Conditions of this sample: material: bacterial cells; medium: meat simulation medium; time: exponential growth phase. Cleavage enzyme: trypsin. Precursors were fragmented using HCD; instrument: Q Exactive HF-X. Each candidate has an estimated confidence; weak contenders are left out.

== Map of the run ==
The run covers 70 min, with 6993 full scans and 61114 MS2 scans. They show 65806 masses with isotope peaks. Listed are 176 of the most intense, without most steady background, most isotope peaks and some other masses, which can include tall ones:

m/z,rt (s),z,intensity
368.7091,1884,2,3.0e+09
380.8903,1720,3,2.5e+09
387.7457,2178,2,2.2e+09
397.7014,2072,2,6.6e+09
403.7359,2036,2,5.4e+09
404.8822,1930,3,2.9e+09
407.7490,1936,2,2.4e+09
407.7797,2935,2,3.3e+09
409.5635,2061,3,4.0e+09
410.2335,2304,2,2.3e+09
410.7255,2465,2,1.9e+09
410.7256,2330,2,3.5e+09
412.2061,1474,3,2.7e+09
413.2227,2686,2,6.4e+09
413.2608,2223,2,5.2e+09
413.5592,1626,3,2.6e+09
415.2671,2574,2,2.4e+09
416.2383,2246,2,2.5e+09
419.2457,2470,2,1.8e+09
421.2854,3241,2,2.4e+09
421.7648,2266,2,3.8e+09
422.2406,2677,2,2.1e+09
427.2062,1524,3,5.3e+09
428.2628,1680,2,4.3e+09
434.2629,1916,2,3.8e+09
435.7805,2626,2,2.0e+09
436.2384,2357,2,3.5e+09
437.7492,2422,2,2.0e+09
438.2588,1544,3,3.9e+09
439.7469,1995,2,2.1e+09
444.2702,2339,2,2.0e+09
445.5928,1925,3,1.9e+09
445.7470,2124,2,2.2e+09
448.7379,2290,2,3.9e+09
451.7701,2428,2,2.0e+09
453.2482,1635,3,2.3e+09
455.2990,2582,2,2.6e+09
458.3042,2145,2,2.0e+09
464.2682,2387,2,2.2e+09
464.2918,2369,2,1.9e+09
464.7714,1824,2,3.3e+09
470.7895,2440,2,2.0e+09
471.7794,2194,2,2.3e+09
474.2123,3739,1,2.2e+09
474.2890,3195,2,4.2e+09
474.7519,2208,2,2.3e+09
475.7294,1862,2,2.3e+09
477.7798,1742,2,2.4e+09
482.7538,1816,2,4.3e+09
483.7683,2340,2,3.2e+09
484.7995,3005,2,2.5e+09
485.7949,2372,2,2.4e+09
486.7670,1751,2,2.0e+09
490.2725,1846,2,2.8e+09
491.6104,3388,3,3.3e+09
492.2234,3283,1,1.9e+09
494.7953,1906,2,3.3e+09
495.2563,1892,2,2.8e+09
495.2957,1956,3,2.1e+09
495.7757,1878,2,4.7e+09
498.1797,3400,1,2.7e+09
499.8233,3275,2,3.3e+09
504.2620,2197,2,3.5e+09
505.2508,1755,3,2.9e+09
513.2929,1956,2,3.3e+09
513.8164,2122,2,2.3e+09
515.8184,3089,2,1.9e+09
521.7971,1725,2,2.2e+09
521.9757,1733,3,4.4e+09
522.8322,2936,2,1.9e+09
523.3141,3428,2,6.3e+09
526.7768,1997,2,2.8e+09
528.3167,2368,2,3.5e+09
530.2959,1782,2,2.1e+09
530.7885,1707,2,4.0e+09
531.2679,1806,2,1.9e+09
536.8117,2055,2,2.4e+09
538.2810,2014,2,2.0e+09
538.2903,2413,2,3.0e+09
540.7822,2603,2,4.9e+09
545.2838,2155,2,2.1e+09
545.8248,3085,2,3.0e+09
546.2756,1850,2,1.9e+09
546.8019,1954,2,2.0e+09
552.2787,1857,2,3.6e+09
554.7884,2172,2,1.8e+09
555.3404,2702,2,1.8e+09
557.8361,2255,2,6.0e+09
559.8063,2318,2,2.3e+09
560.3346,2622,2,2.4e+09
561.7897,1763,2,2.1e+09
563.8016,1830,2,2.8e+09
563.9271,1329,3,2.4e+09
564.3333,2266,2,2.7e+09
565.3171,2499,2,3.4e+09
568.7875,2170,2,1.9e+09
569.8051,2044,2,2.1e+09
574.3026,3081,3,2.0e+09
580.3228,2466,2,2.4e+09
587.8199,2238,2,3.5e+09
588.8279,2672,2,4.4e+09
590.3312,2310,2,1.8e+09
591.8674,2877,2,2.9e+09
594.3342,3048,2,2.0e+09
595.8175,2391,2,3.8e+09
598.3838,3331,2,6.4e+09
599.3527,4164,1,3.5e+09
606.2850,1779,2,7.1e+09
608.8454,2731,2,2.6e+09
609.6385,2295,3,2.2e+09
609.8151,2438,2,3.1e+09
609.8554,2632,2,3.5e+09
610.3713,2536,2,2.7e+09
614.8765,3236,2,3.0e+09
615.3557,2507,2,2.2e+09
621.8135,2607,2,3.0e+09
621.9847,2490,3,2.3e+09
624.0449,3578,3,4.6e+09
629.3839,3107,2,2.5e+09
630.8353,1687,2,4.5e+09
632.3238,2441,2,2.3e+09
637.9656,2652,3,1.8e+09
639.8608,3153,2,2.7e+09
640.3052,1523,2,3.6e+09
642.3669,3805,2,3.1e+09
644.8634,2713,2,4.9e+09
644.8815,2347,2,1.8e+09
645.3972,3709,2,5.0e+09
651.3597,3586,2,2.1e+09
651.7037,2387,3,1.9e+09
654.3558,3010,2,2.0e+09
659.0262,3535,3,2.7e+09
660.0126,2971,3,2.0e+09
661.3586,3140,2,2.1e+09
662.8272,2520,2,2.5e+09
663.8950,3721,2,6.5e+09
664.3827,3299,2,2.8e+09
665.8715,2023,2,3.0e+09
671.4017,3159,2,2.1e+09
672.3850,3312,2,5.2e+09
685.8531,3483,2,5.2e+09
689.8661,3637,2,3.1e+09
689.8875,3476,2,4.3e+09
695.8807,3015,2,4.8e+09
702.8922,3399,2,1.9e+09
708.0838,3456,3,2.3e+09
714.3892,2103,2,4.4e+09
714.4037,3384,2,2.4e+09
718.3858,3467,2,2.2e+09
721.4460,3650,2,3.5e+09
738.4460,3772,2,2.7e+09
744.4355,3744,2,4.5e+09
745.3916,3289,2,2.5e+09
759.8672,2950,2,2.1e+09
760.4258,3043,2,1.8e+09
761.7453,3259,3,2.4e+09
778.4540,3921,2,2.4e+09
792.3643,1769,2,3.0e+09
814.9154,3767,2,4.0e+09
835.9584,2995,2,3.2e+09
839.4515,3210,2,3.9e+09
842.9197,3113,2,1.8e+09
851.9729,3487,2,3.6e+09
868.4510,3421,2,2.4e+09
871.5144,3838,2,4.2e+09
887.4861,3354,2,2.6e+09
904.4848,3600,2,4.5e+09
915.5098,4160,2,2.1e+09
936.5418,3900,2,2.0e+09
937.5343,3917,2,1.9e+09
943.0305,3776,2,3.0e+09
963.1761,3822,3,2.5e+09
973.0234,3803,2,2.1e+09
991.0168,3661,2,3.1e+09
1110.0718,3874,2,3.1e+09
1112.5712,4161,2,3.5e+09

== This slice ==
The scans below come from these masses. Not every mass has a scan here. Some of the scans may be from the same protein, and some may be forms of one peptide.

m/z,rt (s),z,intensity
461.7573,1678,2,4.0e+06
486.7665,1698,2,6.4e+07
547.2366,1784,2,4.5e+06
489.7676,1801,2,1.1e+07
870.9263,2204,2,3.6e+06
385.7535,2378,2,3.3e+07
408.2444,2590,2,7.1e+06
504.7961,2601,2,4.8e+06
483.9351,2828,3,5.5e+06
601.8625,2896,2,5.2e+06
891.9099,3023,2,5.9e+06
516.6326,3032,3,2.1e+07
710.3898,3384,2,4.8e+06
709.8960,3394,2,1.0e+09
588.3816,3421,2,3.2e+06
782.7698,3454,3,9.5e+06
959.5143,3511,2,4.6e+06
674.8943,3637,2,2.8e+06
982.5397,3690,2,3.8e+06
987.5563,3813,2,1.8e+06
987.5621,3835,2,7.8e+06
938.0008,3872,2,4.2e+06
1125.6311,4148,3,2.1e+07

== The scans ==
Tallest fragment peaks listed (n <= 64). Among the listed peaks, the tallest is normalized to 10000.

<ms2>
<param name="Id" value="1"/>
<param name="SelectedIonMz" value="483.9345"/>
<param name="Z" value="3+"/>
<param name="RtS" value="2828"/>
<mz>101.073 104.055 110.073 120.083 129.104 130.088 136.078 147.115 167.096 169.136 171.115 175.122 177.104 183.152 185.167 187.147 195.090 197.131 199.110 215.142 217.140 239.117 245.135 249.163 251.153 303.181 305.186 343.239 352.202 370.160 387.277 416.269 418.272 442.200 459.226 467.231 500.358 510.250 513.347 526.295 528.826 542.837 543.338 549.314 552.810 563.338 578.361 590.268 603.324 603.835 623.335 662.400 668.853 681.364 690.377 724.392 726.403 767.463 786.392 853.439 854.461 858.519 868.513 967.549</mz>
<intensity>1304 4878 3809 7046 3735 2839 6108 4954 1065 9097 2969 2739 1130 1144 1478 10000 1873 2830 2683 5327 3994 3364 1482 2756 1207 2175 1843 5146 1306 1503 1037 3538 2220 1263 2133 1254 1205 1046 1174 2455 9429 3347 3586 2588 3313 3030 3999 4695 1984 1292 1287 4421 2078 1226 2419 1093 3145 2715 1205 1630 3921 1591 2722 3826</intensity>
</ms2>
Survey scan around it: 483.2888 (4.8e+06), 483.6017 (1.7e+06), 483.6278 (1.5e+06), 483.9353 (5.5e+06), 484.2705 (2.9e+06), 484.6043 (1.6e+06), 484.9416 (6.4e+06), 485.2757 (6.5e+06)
Peak identities:
  101.073 Q immonium
  104.055 M immonium
  110.073 H immonium
  120.083 F immonium
  136.078 Y immonium
  175.122 y1
  217.140 a2
  245.135 b2
  303.181 y2
  352.202 int. THL
  370.160 int. MTH
  416.269 y3
  552.810 y8++
  563.338 y4
  668.853 y10++
  724.392 b6
  726.403 y5
  854.461 y6
  967.549 y7
ID: LMTHLQYFIQR, 0.99
Source protein: PTS sugar transporter (CKN69_04140, A0A2R7ZU72)

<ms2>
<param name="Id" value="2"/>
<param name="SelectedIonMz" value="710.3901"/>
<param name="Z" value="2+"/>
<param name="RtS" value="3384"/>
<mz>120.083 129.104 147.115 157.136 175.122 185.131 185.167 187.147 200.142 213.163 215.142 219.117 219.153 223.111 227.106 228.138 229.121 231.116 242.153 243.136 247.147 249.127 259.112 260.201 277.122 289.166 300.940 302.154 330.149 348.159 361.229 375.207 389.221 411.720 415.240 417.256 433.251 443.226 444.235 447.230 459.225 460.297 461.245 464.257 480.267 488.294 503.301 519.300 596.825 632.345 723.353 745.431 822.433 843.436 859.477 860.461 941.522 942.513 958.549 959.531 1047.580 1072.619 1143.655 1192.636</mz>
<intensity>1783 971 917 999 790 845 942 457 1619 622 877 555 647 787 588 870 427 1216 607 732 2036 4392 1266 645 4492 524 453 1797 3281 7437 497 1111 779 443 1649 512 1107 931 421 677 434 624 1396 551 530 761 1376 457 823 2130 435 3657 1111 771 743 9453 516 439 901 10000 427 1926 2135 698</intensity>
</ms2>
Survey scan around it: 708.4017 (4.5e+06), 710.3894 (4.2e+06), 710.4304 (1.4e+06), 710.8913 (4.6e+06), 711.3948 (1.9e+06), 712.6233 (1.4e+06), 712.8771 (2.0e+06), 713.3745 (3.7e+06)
Peak identities:
  120.083 F immonium
  157.136 int. AI-CO
  175.122 y1
  185.131 int. AI
  185.167 int. IV-CO
  187.147 int. TL-CO
  200.142 int. LN-CO
  213.163 int. IV
  215.142 int. TL
  219.117 int. FA
  228.138 int. LN
  229.121 int. N(deam)L
  243.136 int. LE
  249.127 a2
  259.112 b2-H2O
  277.122 b2
  289.166 y2
  330.149 b3-H2O
  348.159 b3
  433.251 a4
  461.245 b4
  480.267 y8++
  503.301 y4
  632.345 y5
  745.431 y6
  843.436 y7-NH3
  860.461 y7
  941.522 y8-H2O
  959.531 y8
  1072.619 y9
  1143.655 y10
ID: EFAIVN(deam)LETLNR, 0.99
Source protein: Large ribosomal subunit protein uL15 (rplO, A0A2R7ZUT6)

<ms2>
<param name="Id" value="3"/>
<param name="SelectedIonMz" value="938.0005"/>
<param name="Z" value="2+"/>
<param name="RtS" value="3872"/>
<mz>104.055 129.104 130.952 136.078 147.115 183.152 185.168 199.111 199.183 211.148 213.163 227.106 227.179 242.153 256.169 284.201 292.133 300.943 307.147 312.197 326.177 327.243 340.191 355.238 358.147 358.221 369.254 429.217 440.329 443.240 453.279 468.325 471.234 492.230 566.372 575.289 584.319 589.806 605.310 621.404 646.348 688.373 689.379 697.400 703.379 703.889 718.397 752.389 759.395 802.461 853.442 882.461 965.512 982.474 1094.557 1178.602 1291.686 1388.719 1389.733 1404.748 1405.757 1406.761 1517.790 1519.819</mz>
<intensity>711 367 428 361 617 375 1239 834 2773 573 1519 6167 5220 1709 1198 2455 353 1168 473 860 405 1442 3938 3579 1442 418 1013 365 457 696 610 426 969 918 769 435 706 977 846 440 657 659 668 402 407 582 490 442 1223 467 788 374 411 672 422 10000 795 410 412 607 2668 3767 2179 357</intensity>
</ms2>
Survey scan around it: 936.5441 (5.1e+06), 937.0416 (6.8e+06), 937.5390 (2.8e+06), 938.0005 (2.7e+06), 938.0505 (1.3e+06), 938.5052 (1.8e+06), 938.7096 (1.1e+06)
Peak identities:
  104.055 M immonium
  129.104 y1-H2O
  147.115 y1
  199.183 a2
  227.179 b2
  307.147 y2
  326.177 int. PVE
  340.191 int. PEI
  358.147 int. MPE
  358.221 b3
  471.234 int. LMPE
  492.230 y4
  584.319 b5
  589.806 y10++
  605.310 y5
  646.348 y11++
  697.400 b6
  752.389 y6
  759.395 y13++
  853.442 y7
  982.474 y8
  1178.602 y10
  1291.686 y11
  1517.790 y13
ID: LLMPEIPVETFINAC(cam)K, 0.90
Source protein: Branched-chain-amino-acid aminotransferase (CKN69_03620, A0A7Z8D2G6)
Another precursor seems to contribute: IVAALPTLEYILEQNGK (2+), giving b2 213.163, b3 284.201, b4 355.238, b5 468.325, y5 575.289, y6 688.373, y12 1404.748

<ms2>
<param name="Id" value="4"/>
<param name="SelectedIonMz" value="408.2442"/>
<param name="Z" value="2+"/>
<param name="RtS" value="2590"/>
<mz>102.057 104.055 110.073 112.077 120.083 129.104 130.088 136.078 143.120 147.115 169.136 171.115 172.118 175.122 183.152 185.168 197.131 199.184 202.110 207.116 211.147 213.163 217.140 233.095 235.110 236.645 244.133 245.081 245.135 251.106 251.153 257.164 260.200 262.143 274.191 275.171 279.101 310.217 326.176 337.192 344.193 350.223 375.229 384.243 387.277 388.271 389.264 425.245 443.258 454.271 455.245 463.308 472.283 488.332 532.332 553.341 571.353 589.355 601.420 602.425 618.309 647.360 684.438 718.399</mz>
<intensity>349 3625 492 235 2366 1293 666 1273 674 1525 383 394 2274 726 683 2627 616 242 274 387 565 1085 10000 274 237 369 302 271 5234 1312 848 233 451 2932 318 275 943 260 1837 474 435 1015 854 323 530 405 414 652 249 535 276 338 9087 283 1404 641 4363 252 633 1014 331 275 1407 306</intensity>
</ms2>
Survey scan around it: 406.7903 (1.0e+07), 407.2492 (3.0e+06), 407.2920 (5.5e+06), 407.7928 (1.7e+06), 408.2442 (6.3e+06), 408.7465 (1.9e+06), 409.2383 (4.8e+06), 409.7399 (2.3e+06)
Peak identities:
  104.055 M immonium
  129.104 y1-H2O
  130.088 y1-NH3
  147.115 y1
  169.136 int. VP-CO
  183.152 int. PL-CO
  185.168 int. LV-CO
  197.131 int. VP
  211.147 int. PL
  213.163 int. LV
  217.140 a2
  236.645 y4++
  244.133 y2-H2O
  245.135 b2
  262.143 y2
  310.217 int. LVP
  326.176 int. PLD
  375.229 y3
  425.245 int. VPLD
  454.271 y4-H2O
  472.283 y4
  553.341 y5-H2O
  571.353 y5
  684.438 y6
ID: MLVPLDK, 0.99
Source protein: Spermidine/putrescine ABC transporter substrate-binding protein (CKN69_06885, A0A7Z8CYE8)

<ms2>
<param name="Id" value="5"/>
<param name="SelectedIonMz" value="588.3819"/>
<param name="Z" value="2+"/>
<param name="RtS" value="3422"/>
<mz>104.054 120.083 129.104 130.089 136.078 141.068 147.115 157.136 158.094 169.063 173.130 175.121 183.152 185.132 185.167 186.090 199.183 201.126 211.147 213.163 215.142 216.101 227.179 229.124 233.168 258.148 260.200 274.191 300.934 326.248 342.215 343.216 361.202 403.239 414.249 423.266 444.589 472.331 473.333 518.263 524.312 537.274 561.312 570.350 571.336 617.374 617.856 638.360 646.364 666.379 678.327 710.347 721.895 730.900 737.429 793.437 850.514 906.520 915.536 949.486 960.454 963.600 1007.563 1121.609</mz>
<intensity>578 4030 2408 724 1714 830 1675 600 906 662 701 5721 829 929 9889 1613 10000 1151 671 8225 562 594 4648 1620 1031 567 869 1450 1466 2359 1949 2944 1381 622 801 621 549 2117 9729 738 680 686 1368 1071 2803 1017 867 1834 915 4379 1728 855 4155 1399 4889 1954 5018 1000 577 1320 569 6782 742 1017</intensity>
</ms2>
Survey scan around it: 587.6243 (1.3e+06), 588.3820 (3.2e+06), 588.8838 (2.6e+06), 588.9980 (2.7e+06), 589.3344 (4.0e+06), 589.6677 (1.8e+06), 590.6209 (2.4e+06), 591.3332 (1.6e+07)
Peak identities:
  129.104 y1-H2O
  130.089 y1-NH3
  136.078 Y immonium
  147.115 y1
  185.167 a2
  213.163 b2
  260.200 y2
  326.248 b3
  423.266 y3
  524.312 y4
  638.360 y5
  737.429 y6
  850.514 y7
  963.600 y8
ID: VLLLVNTYLK, 0.99
Source protein: Polysaccharide biosynthesis protein (CKN69_01970, A0A2R7ZZ07)

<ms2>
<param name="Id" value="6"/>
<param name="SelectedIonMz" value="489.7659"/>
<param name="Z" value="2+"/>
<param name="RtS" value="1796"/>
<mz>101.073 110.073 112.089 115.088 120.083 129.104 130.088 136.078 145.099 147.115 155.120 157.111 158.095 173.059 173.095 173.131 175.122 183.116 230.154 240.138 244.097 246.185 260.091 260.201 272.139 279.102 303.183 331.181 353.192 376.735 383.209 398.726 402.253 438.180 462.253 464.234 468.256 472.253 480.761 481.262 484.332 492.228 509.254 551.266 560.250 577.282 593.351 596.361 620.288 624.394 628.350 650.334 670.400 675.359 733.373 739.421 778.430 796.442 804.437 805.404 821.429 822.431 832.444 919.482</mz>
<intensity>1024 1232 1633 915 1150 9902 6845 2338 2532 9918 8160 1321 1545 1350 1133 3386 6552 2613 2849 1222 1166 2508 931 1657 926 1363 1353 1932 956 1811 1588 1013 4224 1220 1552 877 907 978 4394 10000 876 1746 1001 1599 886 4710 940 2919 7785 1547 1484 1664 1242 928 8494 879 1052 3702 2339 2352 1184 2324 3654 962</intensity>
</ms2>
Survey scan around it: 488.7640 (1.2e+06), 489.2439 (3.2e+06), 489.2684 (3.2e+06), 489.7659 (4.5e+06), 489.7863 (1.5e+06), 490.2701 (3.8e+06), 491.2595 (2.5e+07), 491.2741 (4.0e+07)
Peak identities:
  120.083 F immonium
  158.095 y1-NH3
  175.122 y1
  272.139 y2-NH3
  402.253 y3
  462.253 b4
  480.761 prec-H2O++
  560.250 b5-NH3
  577.282 b5
ID: RGFTN(deam)INR, 0.25
Source protein: Large ribosomal subunit protein uL15 (rplO, A0A2R7ZUT6), if the peptide is right

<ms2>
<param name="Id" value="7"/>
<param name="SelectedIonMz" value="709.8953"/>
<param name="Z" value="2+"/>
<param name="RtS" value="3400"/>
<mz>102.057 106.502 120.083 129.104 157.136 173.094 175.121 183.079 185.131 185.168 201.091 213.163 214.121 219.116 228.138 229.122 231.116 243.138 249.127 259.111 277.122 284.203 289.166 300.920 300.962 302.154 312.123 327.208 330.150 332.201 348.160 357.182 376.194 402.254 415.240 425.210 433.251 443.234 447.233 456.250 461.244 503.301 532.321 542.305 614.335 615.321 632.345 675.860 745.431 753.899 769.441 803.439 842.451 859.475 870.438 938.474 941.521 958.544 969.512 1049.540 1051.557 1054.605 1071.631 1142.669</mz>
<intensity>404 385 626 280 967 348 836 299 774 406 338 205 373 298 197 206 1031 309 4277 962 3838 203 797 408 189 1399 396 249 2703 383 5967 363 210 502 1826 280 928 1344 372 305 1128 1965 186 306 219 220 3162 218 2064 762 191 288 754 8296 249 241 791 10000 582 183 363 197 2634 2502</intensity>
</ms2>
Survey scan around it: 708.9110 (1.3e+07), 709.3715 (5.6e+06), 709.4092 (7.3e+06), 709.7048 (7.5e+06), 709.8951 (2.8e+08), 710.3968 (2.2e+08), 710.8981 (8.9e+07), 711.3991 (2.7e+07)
Against scan 2, the neutral mass is about 0.99 Da lighter. Shared peaks include scan 2's b2, b3, b4, y1, y2, y4, y5 and y6. Moved by the same mass: scan 2's y7 to 859.475, y8 to 958.544, y9 to 1071.631, y10 to 1142.669.
Peak identities:
  102.057 a1
  120.083 F immonium
  157.136 int. AI-CO
  175.121 y1
  185.131 int. AI
  185.168 int. IV-CO
  213.163 int. IV
  214.121 int. VN
  219.116 int. FA
  228.138 int. NL
  243.138 int. LE
  249.127 a2
  259.111 b2-H2O
  277.122 b2
  284.203 int. AIV
  289.166 y2
  327.208 int. IVN
  330.150 b3-H2O
  332.201 int. FAI
  348.160 b3
  357.182 int. NLE
  402.254 y3
  433.251 a4
  443.234 b4-H2O
  456.250 int. VNLE
  461.244 b4
  503.301 y4
  542.305 b5-H2O
  614.335 y5-H2O
  615.321 y5-NH3
  632.345 y5
  745.431 y6
  769.441 b7-H2O
  842.451 y7-NH3
  859.475 y7
  941.521 y8-NH3
  958.544 y8
  1054.605 y9-NH3
  1071.631 y9
  1142.669 y10
ID: EFAIVNLETLNR, 0.99
Source protein: Large ribosomal subunit protein uL15 (rplO, A0A2R7ZUT6)

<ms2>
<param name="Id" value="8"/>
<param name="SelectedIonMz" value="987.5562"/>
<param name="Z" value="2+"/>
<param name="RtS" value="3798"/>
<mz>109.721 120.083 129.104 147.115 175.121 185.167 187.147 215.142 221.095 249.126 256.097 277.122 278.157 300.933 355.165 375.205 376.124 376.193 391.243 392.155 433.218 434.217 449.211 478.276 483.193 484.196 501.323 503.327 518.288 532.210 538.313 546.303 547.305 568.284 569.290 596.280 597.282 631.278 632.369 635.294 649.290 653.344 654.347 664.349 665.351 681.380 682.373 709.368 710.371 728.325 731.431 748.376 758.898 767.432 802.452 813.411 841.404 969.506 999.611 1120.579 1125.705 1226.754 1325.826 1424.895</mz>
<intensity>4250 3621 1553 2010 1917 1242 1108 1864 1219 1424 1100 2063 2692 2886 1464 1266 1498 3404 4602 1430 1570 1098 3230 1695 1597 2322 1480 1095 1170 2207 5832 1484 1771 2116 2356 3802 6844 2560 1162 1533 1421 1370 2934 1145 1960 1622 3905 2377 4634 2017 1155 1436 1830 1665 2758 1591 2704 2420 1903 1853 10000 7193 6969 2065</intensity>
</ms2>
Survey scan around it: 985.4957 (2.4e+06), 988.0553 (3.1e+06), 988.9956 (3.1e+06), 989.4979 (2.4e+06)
Peak identities:
  120.083 F immonium
  129.104 y1-H2O
  147.115 y1
  249.126 a2
  277.122 b2
  392.155 b3
  503.327 y5
  532.210 b5-H2O
  631.278 b6-H2O
  632.369 y6
  649.290 b6
  1125.705 y11
  1226.754 y12
  1325.826 y13
  1424.895 y14
ID: FEDGTVVTPALLVESGIVK, 0.99
Source protein: Large ribosomal subunit protein uL15 (rplO, A0A2R7ZUT6)

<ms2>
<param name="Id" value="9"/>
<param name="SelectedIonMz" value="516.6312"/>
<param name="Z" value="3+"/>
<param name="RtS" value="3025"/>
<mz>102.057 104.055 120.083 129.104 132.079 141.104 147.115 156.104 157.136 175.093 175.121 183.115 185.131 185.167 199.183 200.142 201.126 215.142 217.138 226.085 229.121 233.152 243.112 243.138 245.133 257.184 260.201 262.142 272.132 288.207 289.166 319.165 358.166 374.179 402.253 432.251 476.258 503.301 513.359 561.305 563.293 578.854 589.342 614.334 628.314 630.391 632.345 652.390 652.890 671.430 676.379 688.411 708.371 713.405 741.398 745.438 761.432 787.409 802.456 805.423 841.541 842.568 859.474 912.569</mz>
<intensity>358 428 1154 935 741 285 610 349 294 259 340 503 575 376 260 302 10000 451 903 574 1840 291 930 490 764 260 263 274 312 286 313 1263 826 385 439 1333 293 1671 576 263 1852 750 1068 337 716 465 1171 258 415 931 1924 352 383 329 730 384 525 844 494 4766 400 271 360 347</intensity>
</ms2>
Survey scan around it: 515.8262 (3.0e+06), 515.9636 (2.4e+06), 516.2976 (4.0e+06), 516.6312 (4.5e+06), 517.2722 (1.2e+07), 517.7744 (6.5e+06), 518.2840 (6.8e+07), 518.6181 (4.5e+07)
Peak identities:
  102.057 E immonium
  120.083 F immonium
  175.121 y1
  289.166 y2
  402.253 y3
  476.258 b4
  503.301 y4
  589.342 b5
  614.334 y5-H2O
  632.345 y5
  688.411 b6
  802.456 b7
  859.474 y7
ID: KEFAIVNLETLNR as its M+1 isotope, 0.99
Source protein: Large ribosomal subunit protein uL15 (rplO, A0A2R7ZUT6)

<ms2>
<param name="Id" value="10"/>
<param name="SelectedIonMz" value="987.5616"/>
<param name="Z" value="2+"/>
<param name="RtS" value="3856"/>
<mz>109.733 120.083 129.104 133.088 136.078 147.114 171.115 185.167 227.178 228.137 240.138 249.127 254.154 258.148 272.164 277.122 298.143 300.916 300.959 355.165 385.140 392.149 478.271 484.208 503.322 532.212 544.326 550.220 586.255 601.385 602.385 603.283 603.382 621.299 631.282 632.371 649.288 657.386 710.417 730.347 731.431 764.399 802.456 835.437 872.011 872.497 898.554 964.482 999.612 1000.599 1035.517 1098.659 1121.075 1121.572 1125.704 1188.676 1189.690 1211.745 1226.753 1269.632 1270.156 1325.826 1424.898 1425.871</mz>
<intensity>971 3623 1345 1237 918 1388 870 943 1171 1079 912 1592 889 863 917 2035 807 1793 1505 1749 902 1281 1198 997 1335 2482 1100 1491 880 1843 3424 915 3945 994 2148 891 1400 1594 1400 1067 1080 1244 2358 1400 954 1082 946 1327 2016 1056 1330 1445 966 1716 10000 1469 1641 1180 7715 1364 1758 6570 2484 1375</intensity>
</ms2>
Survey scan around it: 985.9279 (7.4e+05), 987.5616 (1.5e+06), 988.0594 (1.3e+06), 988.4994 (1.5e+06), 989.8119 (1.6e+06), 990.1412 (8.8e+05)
The same precursor as scan 8. The peaks in common include scan 8's b6, y1, y5, y6, y11, y12, y13 and y14.
Peak identities:
  120.083 F immonium
  129.104 y1-H2O
  147.114 y1
  171.115 int. GI
  227.178 int. LL
  240.138 int. GTV-H2O
  249.127 a2
  258.148 int. GTV
  277.122 b2
  392.149 b3
  503.322 y5
  532.212 b5-H2O
  550.220 b5
  621.299 a6
  631.282 b6-H2O
  632.371 y6
  649.288 b6
  730.347 b7-H2O
  731.431 y7
  1125.704 y11
  1226.753 y12
  1325.826 y13
  1424.898 y14
ID: FEDGTVVTPALLVESGIVK, 0.99
Source protein: Large ribosomal subunit protein uL15 (rplO, A0A2R7ZUT6)

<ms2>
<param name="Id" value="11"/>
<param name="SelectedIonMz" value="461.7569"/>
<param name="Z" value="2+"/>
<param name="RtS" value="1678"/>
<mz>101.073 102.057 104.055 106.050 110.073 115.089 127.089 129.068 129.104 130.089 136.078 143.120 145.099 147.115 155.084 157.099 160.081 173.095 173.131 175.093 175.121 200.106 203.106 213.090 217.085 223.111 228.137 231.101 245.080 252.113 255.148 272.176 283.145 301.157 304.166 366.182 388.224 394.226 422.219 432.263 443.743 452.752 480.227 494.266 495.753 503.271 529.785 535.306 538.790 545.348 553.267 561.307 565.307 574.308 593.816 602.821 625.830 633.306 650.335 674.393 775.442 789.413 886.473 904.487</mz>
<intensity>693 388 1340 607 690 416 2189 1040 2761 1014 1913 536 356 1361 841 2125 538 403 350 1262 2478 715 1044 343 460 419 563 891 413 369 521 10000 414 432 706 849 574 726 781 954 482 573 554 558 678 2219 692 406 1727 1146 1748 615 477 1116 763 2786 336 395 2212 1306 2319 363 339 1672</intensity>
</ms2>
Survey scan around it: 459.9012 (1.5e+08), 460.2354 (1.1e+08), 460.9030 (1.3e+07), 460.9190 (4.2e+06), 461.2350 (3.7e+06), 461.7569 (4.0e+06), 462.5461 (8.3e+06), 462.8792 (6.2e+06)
Peak identities:
  110.073 H immonium
  143.120 a2
  175.121 y1
  255.148 y2-NH3
  272.176 y2
  366.182 int. HID
  394.226 a4
  422.219 b4
  480.227 int. NHID
  535.306 b5
  633.306 b6-NH3
  650.335 b6
ID: GLNHIDPR as its M+1 isotope, 0.95
Source protein: Spermidine/putrescine ABC transporter substrate-binding protein (CKN69_06885, A0A7Z8CYE8)

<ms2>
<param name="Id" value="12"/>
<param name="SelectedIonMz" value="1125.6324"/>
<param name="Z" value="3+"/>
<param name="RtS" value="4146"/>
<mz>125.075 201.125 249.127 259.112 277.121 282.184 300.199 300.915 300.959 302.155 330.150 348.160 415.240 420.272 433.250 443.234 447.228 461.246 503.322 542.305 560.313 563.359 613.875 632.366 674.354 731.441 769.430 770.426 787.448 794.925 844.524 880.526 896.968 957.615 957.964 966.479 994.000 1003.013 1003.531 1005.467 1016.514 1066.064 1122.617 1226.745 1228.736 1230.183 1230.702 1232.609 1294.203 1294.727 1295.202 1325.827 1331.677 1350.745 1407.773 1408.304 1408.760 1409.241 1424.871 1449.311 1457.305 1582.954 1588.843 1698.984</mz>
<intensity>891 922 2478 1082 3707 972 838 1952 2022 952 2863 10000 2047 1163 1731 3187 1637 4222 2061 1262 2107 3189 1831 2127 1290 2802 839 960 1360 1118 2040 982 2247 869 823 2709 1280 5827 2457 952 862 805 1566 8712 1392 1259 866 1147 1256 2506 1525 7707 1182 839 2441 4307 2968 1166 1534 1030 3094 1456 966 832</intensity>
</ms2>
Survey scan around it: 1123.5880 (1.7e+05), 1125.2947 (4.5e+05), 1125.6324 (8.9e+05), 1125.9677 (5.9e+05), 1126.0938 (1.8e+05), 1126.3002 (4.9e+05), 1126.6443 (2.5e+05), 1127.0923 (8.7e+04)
Peak identities:
  201.125 int. TV
  249.127 a2
  259.112 b2-H2O
  277.121 b2
  282.184 int. PAL
  330.150 b3-H2O
  348.160 b3
  433.250 a4
  443.234 b4-H2O
  461.246 b4
  503.322 y5
  542.305 b5-H2O
  560.313 b5
  563.359 y11++
  613.875 y12++
  632.366 y6
  674.354 b6
  731.441 y7
  769.430 b7-H2O
  770.426 b7-NH3
  787.448 b7
  844.524 y8
  957.615 y9
  966.479 b17-H2O++
  1016.514 b18-NH3++
  1066.064 b19-NH3++
  1122.617 y21++
  1226.745 y12
  1294.203 y24++
  1325.827 y13
  1350.745 y25++
  1407.773 y26++
  1424.871 y14
  1457.305 y27++
  1582.954 y16
ID: EFAIVNLETLNRFEDGTVVTPALLVESGIVK as its M+1 isotope, 0.99
Source protein: Large ribosomal subunit protein uL15 (rplO, A0A2R7ZUT6)

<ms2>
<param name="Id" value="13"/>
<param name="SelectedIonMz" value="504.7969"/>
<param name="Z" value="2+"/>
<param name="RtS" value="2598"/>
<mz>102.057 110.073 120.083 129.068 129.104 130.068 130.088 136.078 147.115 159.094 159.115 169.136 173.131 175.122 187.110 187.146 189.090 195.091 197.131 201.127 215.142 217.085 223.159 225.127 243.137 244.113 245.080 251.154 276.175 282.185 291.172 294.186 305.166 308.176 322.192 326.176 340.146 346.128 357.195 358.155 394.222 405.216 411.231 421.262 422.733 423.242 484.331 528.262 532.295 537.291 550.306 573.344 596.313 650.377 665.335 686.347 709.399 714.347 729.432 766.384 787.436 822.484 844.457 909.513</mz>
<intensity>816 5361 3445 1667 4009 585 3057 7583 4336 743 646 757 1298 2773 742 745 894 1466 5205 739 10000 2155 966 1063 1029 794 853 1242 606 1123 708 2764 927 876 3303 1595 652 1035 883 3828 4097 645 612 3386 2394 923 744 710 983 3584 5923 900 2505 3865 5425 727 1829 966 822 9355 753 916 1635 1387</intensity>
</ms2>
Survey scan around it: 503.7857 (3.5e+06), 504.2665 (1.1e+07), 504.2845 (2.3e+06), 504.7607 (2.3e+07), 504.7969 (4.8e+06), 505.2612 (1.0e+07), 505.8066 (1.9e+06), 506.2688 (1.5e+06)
Peak identities:
  129.104 y1-H2O
  130.088 y1-NH3
  136.078 Y immonium
  147.115 y1
  159.115 a2
  187.110 b2
  282.185 b3-H2O
  411.231 y3
  596.313 y5
  709.399 y6
  822.484 y7
  909.513 y8
ID: VSLLGQYTK, 0.99
Source protein: 6-phospho-alpha-glucosidase (CKN69_03890, A0A7Z8G5Q0)
Another precursor seems to contribute: YGHLGWFK (2+), giving y2 294.186, b3 358.155, b5 528.262, y4 537.291, y5 650.377, b6 714.347, y6 787.436, y7 844.457

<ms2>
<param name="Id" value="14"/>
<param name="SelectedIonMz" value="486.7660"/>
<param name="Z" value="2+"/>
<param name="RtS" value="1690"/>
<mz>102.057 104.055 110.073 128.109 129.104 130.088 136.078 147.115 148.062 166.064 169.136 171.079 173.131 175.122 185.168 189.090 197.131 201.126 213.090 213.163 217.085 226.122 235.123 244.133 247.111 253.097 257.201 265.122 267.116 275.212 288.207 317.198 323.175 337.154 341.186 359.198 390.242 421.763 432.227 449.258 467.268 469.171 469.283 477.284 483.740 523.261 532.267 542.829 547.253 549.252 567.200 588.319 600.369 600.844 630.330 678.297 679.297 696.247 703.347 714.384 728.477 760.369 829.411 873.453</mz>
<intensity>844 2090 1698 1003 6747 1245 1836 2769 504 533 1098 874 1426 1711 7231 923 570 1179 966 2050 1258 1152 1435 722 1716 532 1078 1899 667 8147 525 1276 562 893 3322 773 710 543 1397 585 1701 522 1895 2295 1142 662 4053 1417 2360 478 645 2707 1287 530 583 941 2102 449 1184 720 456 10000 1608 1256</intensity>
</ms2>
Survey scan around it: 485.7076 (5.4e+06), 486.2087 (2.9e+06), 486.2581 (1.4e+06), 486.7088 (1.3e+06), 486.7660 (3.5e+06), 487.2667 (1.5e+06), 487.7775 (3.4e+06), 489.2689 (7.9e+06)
Peak identities:
  102.057 E immonium
  175.122 y1
  185.168 a2
  213.163 b2
  588.319 y5
  703.347 y6
  760.369 y7
  873.453 y8
ID: VLGN(deam)GQVER, 0.99
Source protein: Large ribosomal subunit protein uL15 (rplO, A0A2R7ZUT6)

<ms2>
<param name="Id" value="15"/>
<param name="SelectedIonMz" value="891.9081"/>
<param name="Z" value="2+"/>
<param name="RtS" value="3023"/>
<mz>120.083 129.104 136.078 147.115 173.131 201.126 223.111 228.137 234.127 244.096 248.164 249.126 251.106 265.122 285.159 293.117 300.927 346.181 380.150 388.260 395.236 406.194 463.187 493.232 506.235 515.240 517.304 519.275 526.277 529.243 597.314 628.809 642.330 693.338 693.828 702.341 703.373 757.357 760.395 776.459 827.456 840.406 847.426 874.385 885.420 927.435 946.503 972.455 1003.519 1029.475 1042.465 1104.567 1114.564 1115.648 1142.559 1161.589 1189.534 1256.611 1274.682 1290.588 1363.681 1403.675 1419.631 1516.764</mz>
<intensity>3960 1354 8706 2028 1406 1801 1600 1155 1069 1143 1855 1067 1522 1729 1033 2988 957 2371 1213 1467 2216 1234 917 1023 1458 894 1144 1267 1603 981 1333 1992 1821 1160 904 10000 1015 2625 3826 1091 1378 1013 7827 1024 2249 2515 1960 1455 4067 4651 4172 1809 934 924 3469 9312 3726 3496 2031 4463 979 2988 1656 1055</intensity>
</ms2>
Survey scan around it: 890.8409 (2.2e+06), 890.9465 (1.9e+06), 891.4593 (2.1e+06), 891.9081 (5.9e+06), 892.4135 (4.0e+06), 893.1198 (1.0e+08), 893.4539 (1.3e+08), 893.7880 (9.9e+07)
Peak identities:
  120.083 F immonium
  129.104 y1-H2O
  136.078 Y immonium
  147.115 y1
  173.131 a2
  201.126 b2
  248.164 y2
  346.181 b3-H2O
  380.150 int. SYE
  395.236 y3
  493.232 b4
  526.277 y4
  597.314 y5
  840.406 y7
  927.435 y8
  1042.465 y9
  1189.534 y10
  1290.588 y11
  1419.631 y12
ID: ISYETFDSNEAMFTK, 0.99
Source protein: Spermidine/putrescine ABC transporter substrate-binding protein (CKN69_06885, A0A7Z8CYE8)

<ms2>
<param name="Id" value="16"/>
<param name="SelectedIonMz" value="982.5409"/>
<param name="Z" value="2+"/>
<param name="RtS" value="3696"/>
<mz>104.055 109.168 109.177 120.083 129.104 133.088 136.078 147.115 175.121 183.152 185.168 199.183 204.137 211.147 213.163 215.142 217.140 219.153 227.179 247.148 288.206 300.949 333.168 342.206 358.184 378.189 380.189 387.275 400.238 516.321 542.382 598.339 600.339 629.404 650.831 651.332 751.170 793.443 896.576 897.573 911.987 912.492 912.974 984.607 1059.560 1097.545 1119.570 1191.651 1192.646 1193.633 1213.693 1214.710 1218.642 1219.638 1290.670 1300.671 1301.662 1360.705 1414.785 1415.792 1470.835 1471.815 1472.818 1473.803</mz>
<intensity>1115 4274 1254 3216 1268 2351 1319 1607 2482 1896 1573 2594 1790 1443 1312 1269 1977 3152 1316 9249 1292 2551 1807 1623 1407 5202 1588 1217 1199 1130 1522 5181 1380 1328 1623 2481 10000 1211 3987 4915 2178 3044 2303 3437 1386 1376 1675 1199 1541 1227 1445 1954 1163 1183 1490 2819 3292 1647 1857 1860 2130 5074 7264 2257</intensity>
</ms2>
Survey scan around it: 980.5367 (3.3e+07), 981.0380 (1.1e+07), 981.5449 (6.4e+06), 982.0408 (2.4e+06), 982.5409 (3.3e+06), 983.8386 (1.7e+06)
Peak identities:
  104.055 M immonium
  120.083 F immonium
  175.121 y1
  219.153 a2
  247.148 b2
  288.206 y2
  342.206 int. LEV
  378.189 b3
  387.275 y3
  516.321 y4
  598.339 y11-H2O++
  629.404 y5
  896.576 y8
  897.573 y8 13C
  1213.693 y11
ID: FVMIGGGSTQ(deam)SPGILEVLR as its M+2 isotope, 0.85
Source protein: 6-phospho-alpha-glucosidase (CKN69_03890, A0A7Z8G5Q0)

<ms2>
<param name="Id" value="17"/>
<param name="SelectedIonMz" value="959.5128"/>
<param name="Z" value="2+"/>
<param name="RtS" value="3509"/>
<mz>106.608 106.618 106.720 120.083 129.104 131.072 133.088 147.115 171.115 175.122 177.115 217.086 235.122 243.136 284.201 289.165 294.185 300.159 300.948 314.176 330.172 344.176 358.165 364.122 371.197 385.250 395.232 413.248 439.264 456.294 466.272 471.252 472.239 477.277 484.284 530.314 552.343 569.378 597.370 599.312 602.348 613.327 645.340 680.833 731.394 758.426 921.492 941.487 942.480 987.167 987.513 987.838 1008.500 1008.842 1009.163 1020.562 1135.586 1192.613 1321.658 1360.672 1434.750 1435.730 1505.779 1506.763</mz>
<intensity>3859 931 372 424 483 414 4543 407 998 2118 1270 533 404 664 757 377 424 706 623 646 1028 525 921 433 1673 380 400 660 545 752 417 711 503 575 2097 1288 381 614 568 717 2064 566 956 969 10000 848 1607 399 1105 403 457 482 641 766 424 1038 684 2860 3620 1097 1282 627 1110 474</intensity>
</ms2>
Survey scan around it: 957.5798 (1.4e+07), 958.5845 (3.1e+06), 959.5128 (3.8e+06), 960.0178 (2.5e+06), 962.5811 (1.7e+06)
Peak identities:
  171.115 b2
  175.122 y1
  284.201 b3
  289.165 y2
  300.159 int. GLE
  314.176 int. LEA
  371.197 int. GLEA
  385.250 a4
  395.232 b4-H2O
  413.248 b4
  466.272 b5-H2O
  484.284 b5
  530.314 y4
  597.370 b6
  645.340 y5
  758.426 y6
  921.492 y7
  1020.562 y8
  1135.586 y9
  1192.613 y10
  1321.658 y11
  1434.750 y12
  1505.779 y13
ID: LGLEAIEGDVYLDQLNR, 0.99
Source protein: Branched-chain-amino-acid aminotransferase (CKN69_03620, A0A7Z8D2G6)

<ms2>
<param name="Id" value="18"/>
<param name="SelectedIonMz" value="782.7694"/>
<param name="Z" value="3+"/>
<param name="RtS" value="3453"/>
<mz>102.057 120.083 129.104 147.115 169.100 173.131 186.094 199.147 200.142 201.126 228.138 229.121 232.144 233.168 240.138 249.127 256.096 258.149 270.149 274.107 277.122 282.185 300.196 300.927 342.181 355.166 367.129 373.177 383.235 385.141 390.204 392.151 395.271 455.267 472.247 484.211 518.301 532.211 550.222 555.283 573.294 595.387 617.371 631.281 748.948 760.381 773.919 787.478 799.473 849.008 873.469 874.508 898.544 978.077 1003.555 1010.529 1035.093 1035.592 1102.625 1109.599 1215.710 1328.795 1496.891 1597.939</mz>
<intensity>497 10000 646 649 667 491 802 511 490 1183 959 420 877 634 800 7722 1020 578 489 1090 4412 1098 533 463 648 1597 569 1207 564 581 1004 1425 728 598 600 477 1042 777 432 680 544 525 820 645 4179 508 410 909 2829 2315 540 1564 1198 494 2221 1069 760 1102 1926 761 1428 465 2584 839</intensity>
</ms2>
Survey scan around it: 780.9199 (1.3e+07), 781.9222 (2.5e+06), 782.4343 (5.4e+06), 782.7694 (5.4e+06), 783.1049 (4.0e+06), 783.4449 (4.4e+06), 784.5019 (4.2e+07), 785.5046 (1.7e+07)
Peak identities:
  102.057 E immonium
  120.083 F immonium
  129.104 y1-H2O
  147.115 y1
  169.100 int. PA
  173.131 int. TV-CO
  199.147 int. VV
  201.126 int. TV
  229.121 int. VE
  249.127 a2
  256.096 int. DGT-H2O
  258.149 y2-H2O
  270.149 int. TPA
  274.107 int. DGT
  277.122 b2
  282.185 int. PAL
  300.196 int. TVV
  373.177 y3-NH3
  383.235 int. TPAL
  390.204 y3
  392.151 b3
  395.271 int. PALL
  518.301 y4
  532.211 b5-H2O
  550.222 b5
  617.371 y5
  631.281 b6-H2O
  748.948 y14++
  787.478 y7
  799.473 y15++
  849.008 y16++
  874.508 y8
  898.544 y17++
  1003.555 y9
  1035.093 y20++
  1035.592 y20++ 13C
  1102.625 y10
  1215.710 y11
  1328.795 y12
  1496.891 y14
  1597.939 y15
ID: FEDGTVVTPALLVESGIVKNEK as its M+1 isotope, 0.99
Source protein: Large ribosomal subunit protein uL15 (rplO, A0A2R7ZUT6)

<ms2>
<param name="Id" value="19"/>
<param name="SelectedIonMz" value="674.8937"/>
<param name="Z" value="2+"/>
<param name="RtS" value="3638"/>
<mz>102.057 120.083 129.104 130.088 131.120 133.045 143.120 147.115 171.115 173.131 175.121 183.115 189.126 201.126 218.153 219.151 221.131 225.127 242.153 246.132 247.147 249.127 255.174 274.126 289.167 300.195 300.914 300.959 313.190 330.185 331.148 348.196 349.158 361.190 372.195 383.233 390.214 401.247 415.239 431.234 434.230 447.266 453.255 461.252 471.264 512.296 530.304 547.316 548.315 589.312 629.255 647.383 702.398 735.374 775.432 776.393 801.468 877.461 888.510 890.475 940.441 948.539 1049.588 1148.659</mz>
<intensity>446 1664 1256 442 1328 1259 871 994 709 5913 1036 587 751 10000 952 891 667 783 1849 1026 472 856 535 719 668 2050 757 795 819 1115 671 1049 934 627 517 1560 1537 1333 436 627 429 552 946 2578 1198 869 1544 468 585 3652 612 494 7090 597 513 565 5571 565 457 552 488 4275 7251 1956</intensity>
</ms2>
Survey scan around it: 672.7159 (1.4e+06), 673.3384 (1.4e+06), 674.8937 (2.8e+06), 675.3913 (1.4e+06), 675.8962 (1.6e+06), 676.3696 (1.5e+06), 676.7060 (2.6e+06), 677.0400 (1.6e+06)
Peak identities:
  120.083 F immonium
  173.131 a2
  175.121 y1
  183.115 b2-H2O
  201.126 b2
  219.151 int. FV-CO
  221.131 int. TF-CO
  242.153 int. LQ
  247.147 int. FV
  249.127 int. TF
  289.167 y2
  300.195 b3
  313.190 int. LQA
  330.185 int. VTF-H2O
  348.196 int. VTF
  383.233 b4-H2O
  390.214 y3
  401.247 b4
  447.266 int. VTFV
  461.252 y4
  530.304 b5-H2O
  548.315 b5
  589.312 y5
  647.383 b6
  702.398 y6
  801.468 y7
  948.539 y8
  1049.588 y9
  1148.659 y10
ID: SLVTFVLQATNR, 0.99
Source protein: Polysaccharide biosynthesis protein (CKN69_01970, A0A2R7ZZ07)

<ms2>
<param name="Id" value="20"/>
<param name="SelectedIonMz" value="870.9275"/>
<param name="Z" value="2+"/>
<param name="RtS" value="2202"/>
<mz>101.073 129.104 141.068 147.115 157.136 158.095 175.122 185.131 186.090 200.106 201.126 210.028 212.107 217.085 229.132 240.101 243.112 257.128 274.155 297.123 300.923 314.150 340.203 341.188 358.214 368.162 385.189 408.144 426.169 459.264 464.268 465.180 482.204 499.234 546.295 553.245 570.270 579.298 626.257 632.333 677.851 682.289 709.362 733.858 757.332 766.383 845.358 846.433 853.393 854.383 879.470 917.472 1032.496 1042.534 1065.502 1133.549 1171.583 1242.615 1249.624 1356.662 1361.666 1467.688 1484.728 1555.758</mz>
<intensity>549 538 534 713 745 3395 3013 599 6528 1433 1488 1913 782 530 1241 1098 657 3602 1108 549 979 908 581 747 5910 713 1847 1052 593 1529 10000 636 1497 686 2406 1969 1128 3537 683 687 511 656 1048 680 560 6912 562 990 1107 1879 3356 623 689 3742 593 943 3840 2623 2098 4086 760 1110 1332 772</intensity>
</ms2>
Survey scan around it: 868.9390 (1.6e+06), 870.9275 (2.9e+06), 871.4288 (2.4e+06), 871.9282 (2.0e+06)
Peak identities:
  101.073 Q immonium
  129.104 y1-H2O
  147.115 y1
  158.095 a2
  186.090 b2
  200.106 int. AQ
  212.107 int. PN
  229.132 a3
  240.101 b3-NH3
  243.112 int. QN
  257.128 b3
  314.150 int. AQN
  340.203 y3-H2O
  341.188 y3-NH3
  358.214 y3
  368.162 b4-NH3
  385.189 b4
  459.264 y4
  482.204 b5-NH3
  499.234 b5
  546.295 y5
  553.245 b6-NH3
  570.270 b6
  682.289 b7-NH3
  709.362 y6
  733.858 y13-H2O++
  766.383 y7
  845.358 b8-NH3
  879.470 y8
  1032.496 b10
  1042.534 y9
  1171.583 y10
  1242.615 y11
  1356.662 y12
  1467.688 y13-NH3
  1484.728 y13
  1555.758 y14
ID: NAAQNAEYIGYSTPNK, 0.99
Source protein: Spermidine/putrescine ABC transporter substrate-binding protein (CKN69_06885, A0A7Z8CYE8)

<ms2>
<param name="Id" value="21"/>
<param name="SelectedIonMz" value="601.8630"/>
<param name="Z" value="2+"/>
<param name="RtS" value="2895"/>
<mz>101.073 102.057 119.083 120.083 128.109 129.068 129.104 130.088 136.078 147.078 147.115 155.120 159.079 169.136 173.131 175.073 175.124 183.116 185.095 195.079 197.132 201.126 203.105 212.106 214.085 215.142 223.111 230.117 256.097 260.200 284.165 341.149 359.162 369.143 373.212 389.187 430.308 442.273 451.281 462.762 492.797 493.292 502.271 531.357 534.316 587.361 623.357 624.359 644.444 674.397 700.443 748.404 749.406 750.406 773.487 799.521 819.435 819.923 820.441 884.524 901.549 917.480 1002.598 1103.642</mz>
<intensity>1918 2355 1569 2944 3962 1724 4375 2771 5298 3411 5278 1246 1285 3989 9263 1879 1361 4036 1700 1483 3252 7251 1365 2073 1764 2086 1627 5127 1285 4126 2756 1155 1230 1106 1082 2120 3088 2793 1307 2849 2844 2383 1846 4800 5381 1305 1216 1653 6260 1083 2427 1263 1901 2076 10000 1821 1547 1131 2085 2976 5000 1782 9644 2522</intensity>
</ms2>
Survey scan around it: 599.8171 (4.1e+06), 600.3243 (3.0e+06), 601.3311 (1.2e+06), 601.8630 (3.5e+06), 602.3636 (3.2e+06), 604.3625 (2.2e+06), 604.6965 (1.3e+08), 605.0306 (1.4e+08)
Peak identities:
  101.073 Q immonium
  102.057 E immonium
  129.104 y1-H2O
  130.088 y1-NH3
  147.115 y1
  159.079 int. TG
  173.131 a2
  183.116 b2-H2O
  185.095 int. TT-H2O
  197.132 int. LT-H2O
  201.126 b2
  203.105 int. TT
  212.106 int. TQ-H2O
  215.142 int. LT
  230.117 int. TQ
  260.200 y2
  284.165 b3-H2O
  341.149 int. TQE-H2O
  359.162 int. TQE
  430.308 y4
  442.273 y8-H2O++
  451.281 y8++
  492.797 y9-H2O++
  493.292 y9-NH3++
  531.357 y5
  644.444 y6
  773.487 y7
  884.524 y8-NH3
  901.549 y8
  1002.598 y9
  1103.642 y10
ID: VTTQELTGIIK, 0.99
Source protein: YibE/F-like family protein (CKN69_01715, A0A7Z8G587)

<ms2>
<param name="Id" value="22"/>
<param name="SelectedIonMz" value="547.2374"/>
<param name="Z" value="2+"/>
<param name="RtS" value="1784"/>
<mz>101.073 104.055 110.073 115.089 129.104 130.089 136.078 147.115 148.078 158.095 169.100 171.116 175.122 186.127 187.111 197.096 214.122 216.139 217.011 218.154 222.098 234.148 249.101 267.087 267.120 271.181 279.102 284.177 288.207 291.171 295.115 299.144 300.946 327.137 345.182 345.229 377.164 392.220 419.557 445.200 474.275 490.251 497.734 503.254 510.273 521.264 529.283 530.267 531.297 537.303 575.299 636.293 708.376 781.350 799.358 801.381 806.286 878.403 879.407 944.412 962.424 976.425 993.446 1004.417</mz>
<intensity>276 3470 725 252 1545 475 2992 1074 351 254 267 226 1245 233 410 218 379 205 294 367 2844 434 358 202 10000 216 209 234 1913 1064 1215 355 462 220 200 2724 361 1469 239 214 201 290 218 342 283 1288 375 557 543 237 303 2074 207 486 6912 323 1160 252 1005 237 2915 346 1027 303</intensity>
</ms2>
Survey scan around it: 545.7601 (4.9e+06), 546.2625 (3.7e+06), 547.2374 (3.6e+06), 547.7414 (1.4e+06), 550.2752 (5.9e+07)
Peak identities:
  104.055 M immonium
  129.104 y1-H2O
  130.089 y1-NH3
  136.078 Y immonium
  147.115 y1
  216.139 y2-H2O
  234.148 y2
  267.120 a2
  279.102 int. YD
  291.171 y3
  295.115 b2
  299.144 int. YY-CO
  327.137 int. YY
  392.220 y4
  503.254 y5-H2O
  521.264 y5
  636.293 y6
  781.350 y7-H2O
  799.358 y7
  944.412 y8-H2O
  962.424 y8
ID: MYYDETGSK, 0.99
Source protein: 6-phospho-alpha-glucosidase (CKN69_03890, A0A7Z8G5Q0)

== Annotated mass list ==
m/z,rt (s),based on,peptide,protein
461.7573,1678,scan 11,GLNHIDPR as its M+1 isotope,Spermidine/putrescine ABC transporter substrate-binding protein (A0A7Z8CYE8)
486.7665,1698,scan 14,VLGN(deam)GQVER,rplO
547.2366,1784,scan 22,MYYDETGSK,6-phospho-alpha-glucosidase (A0A7Z8G5Q0)
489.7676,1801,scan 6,RGFTN(deam)INR (only a guess),"rplO, if the peptide is right"
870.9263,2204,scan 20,NAAQNAEYIGYSTPNK,Spermidine/putrescine ABC transporter substrate-binding protein (A0A7Z8CYE8)
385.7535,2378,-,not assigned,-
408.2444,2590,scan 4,MLVPLDK,Spermidine/putrescine ABC transporter substrate-binding protein (A0A7Z8CYE8)
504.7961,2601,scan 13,VSLLGQYTK,6-phospho-alpha-glucosidase (A0A7Z8G5Q0)
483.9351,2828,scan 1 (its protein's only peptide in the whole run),LMTHLQYFIQR,PTS sugar transporter (A0A2R7ZU72) (rests on one peptide)
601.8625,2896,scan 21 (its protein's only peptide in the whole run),VTTQELTGIIK,YibE/F-like family protein (A0A7Z8G587) (rests on one peptide)
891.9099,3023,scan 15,ISYETFDSNEAMFTK,Spermidine/putrescine ABC transporter substrate-binding protein (A0A7Z8CYE8)
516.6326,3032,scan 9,KEFAIVNLETLNR as its M+1 isotope,rplO
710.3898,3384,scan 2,EFAIVN(deam)LETLNR,rplO
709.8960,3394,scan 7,EFAIVNLETLNR,rplO
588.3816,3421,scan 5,VLLLVNTYLK,Polysaccharide biosynthesis protein (A0A2R7ZZ07)
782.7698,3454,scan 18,FEDGTVVTPALLVESGIVKNEK as its M+1 isotope,rplO
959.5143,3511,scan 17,LGLEAIEGDVYLDQLNR,Branched-chain-amino-acid aminotransferase (A0A7Z8D2G6)
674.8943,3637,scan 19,SLVTFVLQATNR,Polysaccharide biosynthesis protein (A0A2R7ZZ07)
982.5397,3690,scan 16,FVMIGGGSTQ(deam)SPGILEVLR as its M+2 isotope,6-phospho-alpha-glucosidase (A0A7Z8G5Q0)
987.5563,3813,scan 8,FEDGTVVTPALLVESGIVK,rplO
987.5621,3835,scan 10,FEDGTVVTPALLVESGIVK,rplO
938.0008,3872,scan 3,LLMPEIPVETFINAC(cam)K,Branched-chain-amino-acid aminotransferase (A0A7Z8D2G6)
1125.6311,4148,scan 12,EFAIVNLETLNRFEDGTVVTPALLVESGIVK as its M+1 isotope,rplO

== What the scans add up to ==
- Scans 2, 7, 8, 9, 10, 12, 14 and 18: 6 peptides of Large ribosomal subunit protein uL15 (rplO, A0A2R7ZUT6). These scans cover residues 72-106 and 111-119 of its 146 residues. Scan 6 may belong here too.
- Scans 3 and 17: 2 peptides of Branched-chain-amino-acid aminotransferase (CKN69_03620, A0A7Z8D2G6). These scans cover residues 90-105 and 260-276 of its 339 residues.
- Scans 4, 11, 15 and 20: 4 peptides of Spermidine/putrescine ABC transporter substrate-binding protein (CKN69_06885, A0A7Z8CYE8). These scans cover residues 62-76, 102-108, 113-120 and 290-305 of its 357 residues.
- Scans 5 and 19: 2 peptides of Polysaccharide biosynthesis protein (CKN69_01970, A0A2R7ZZ07). These scans cover residues 132-143 and 342-351 of its 472 residues.
- Scans 13, 16 and 22: 3 peptides of 6-phospho-alpha-glucosidase (CKN69_03890, A0A7Z8G5Q0). These scans cover residues 5-23 and 44-61 of its 441 residues.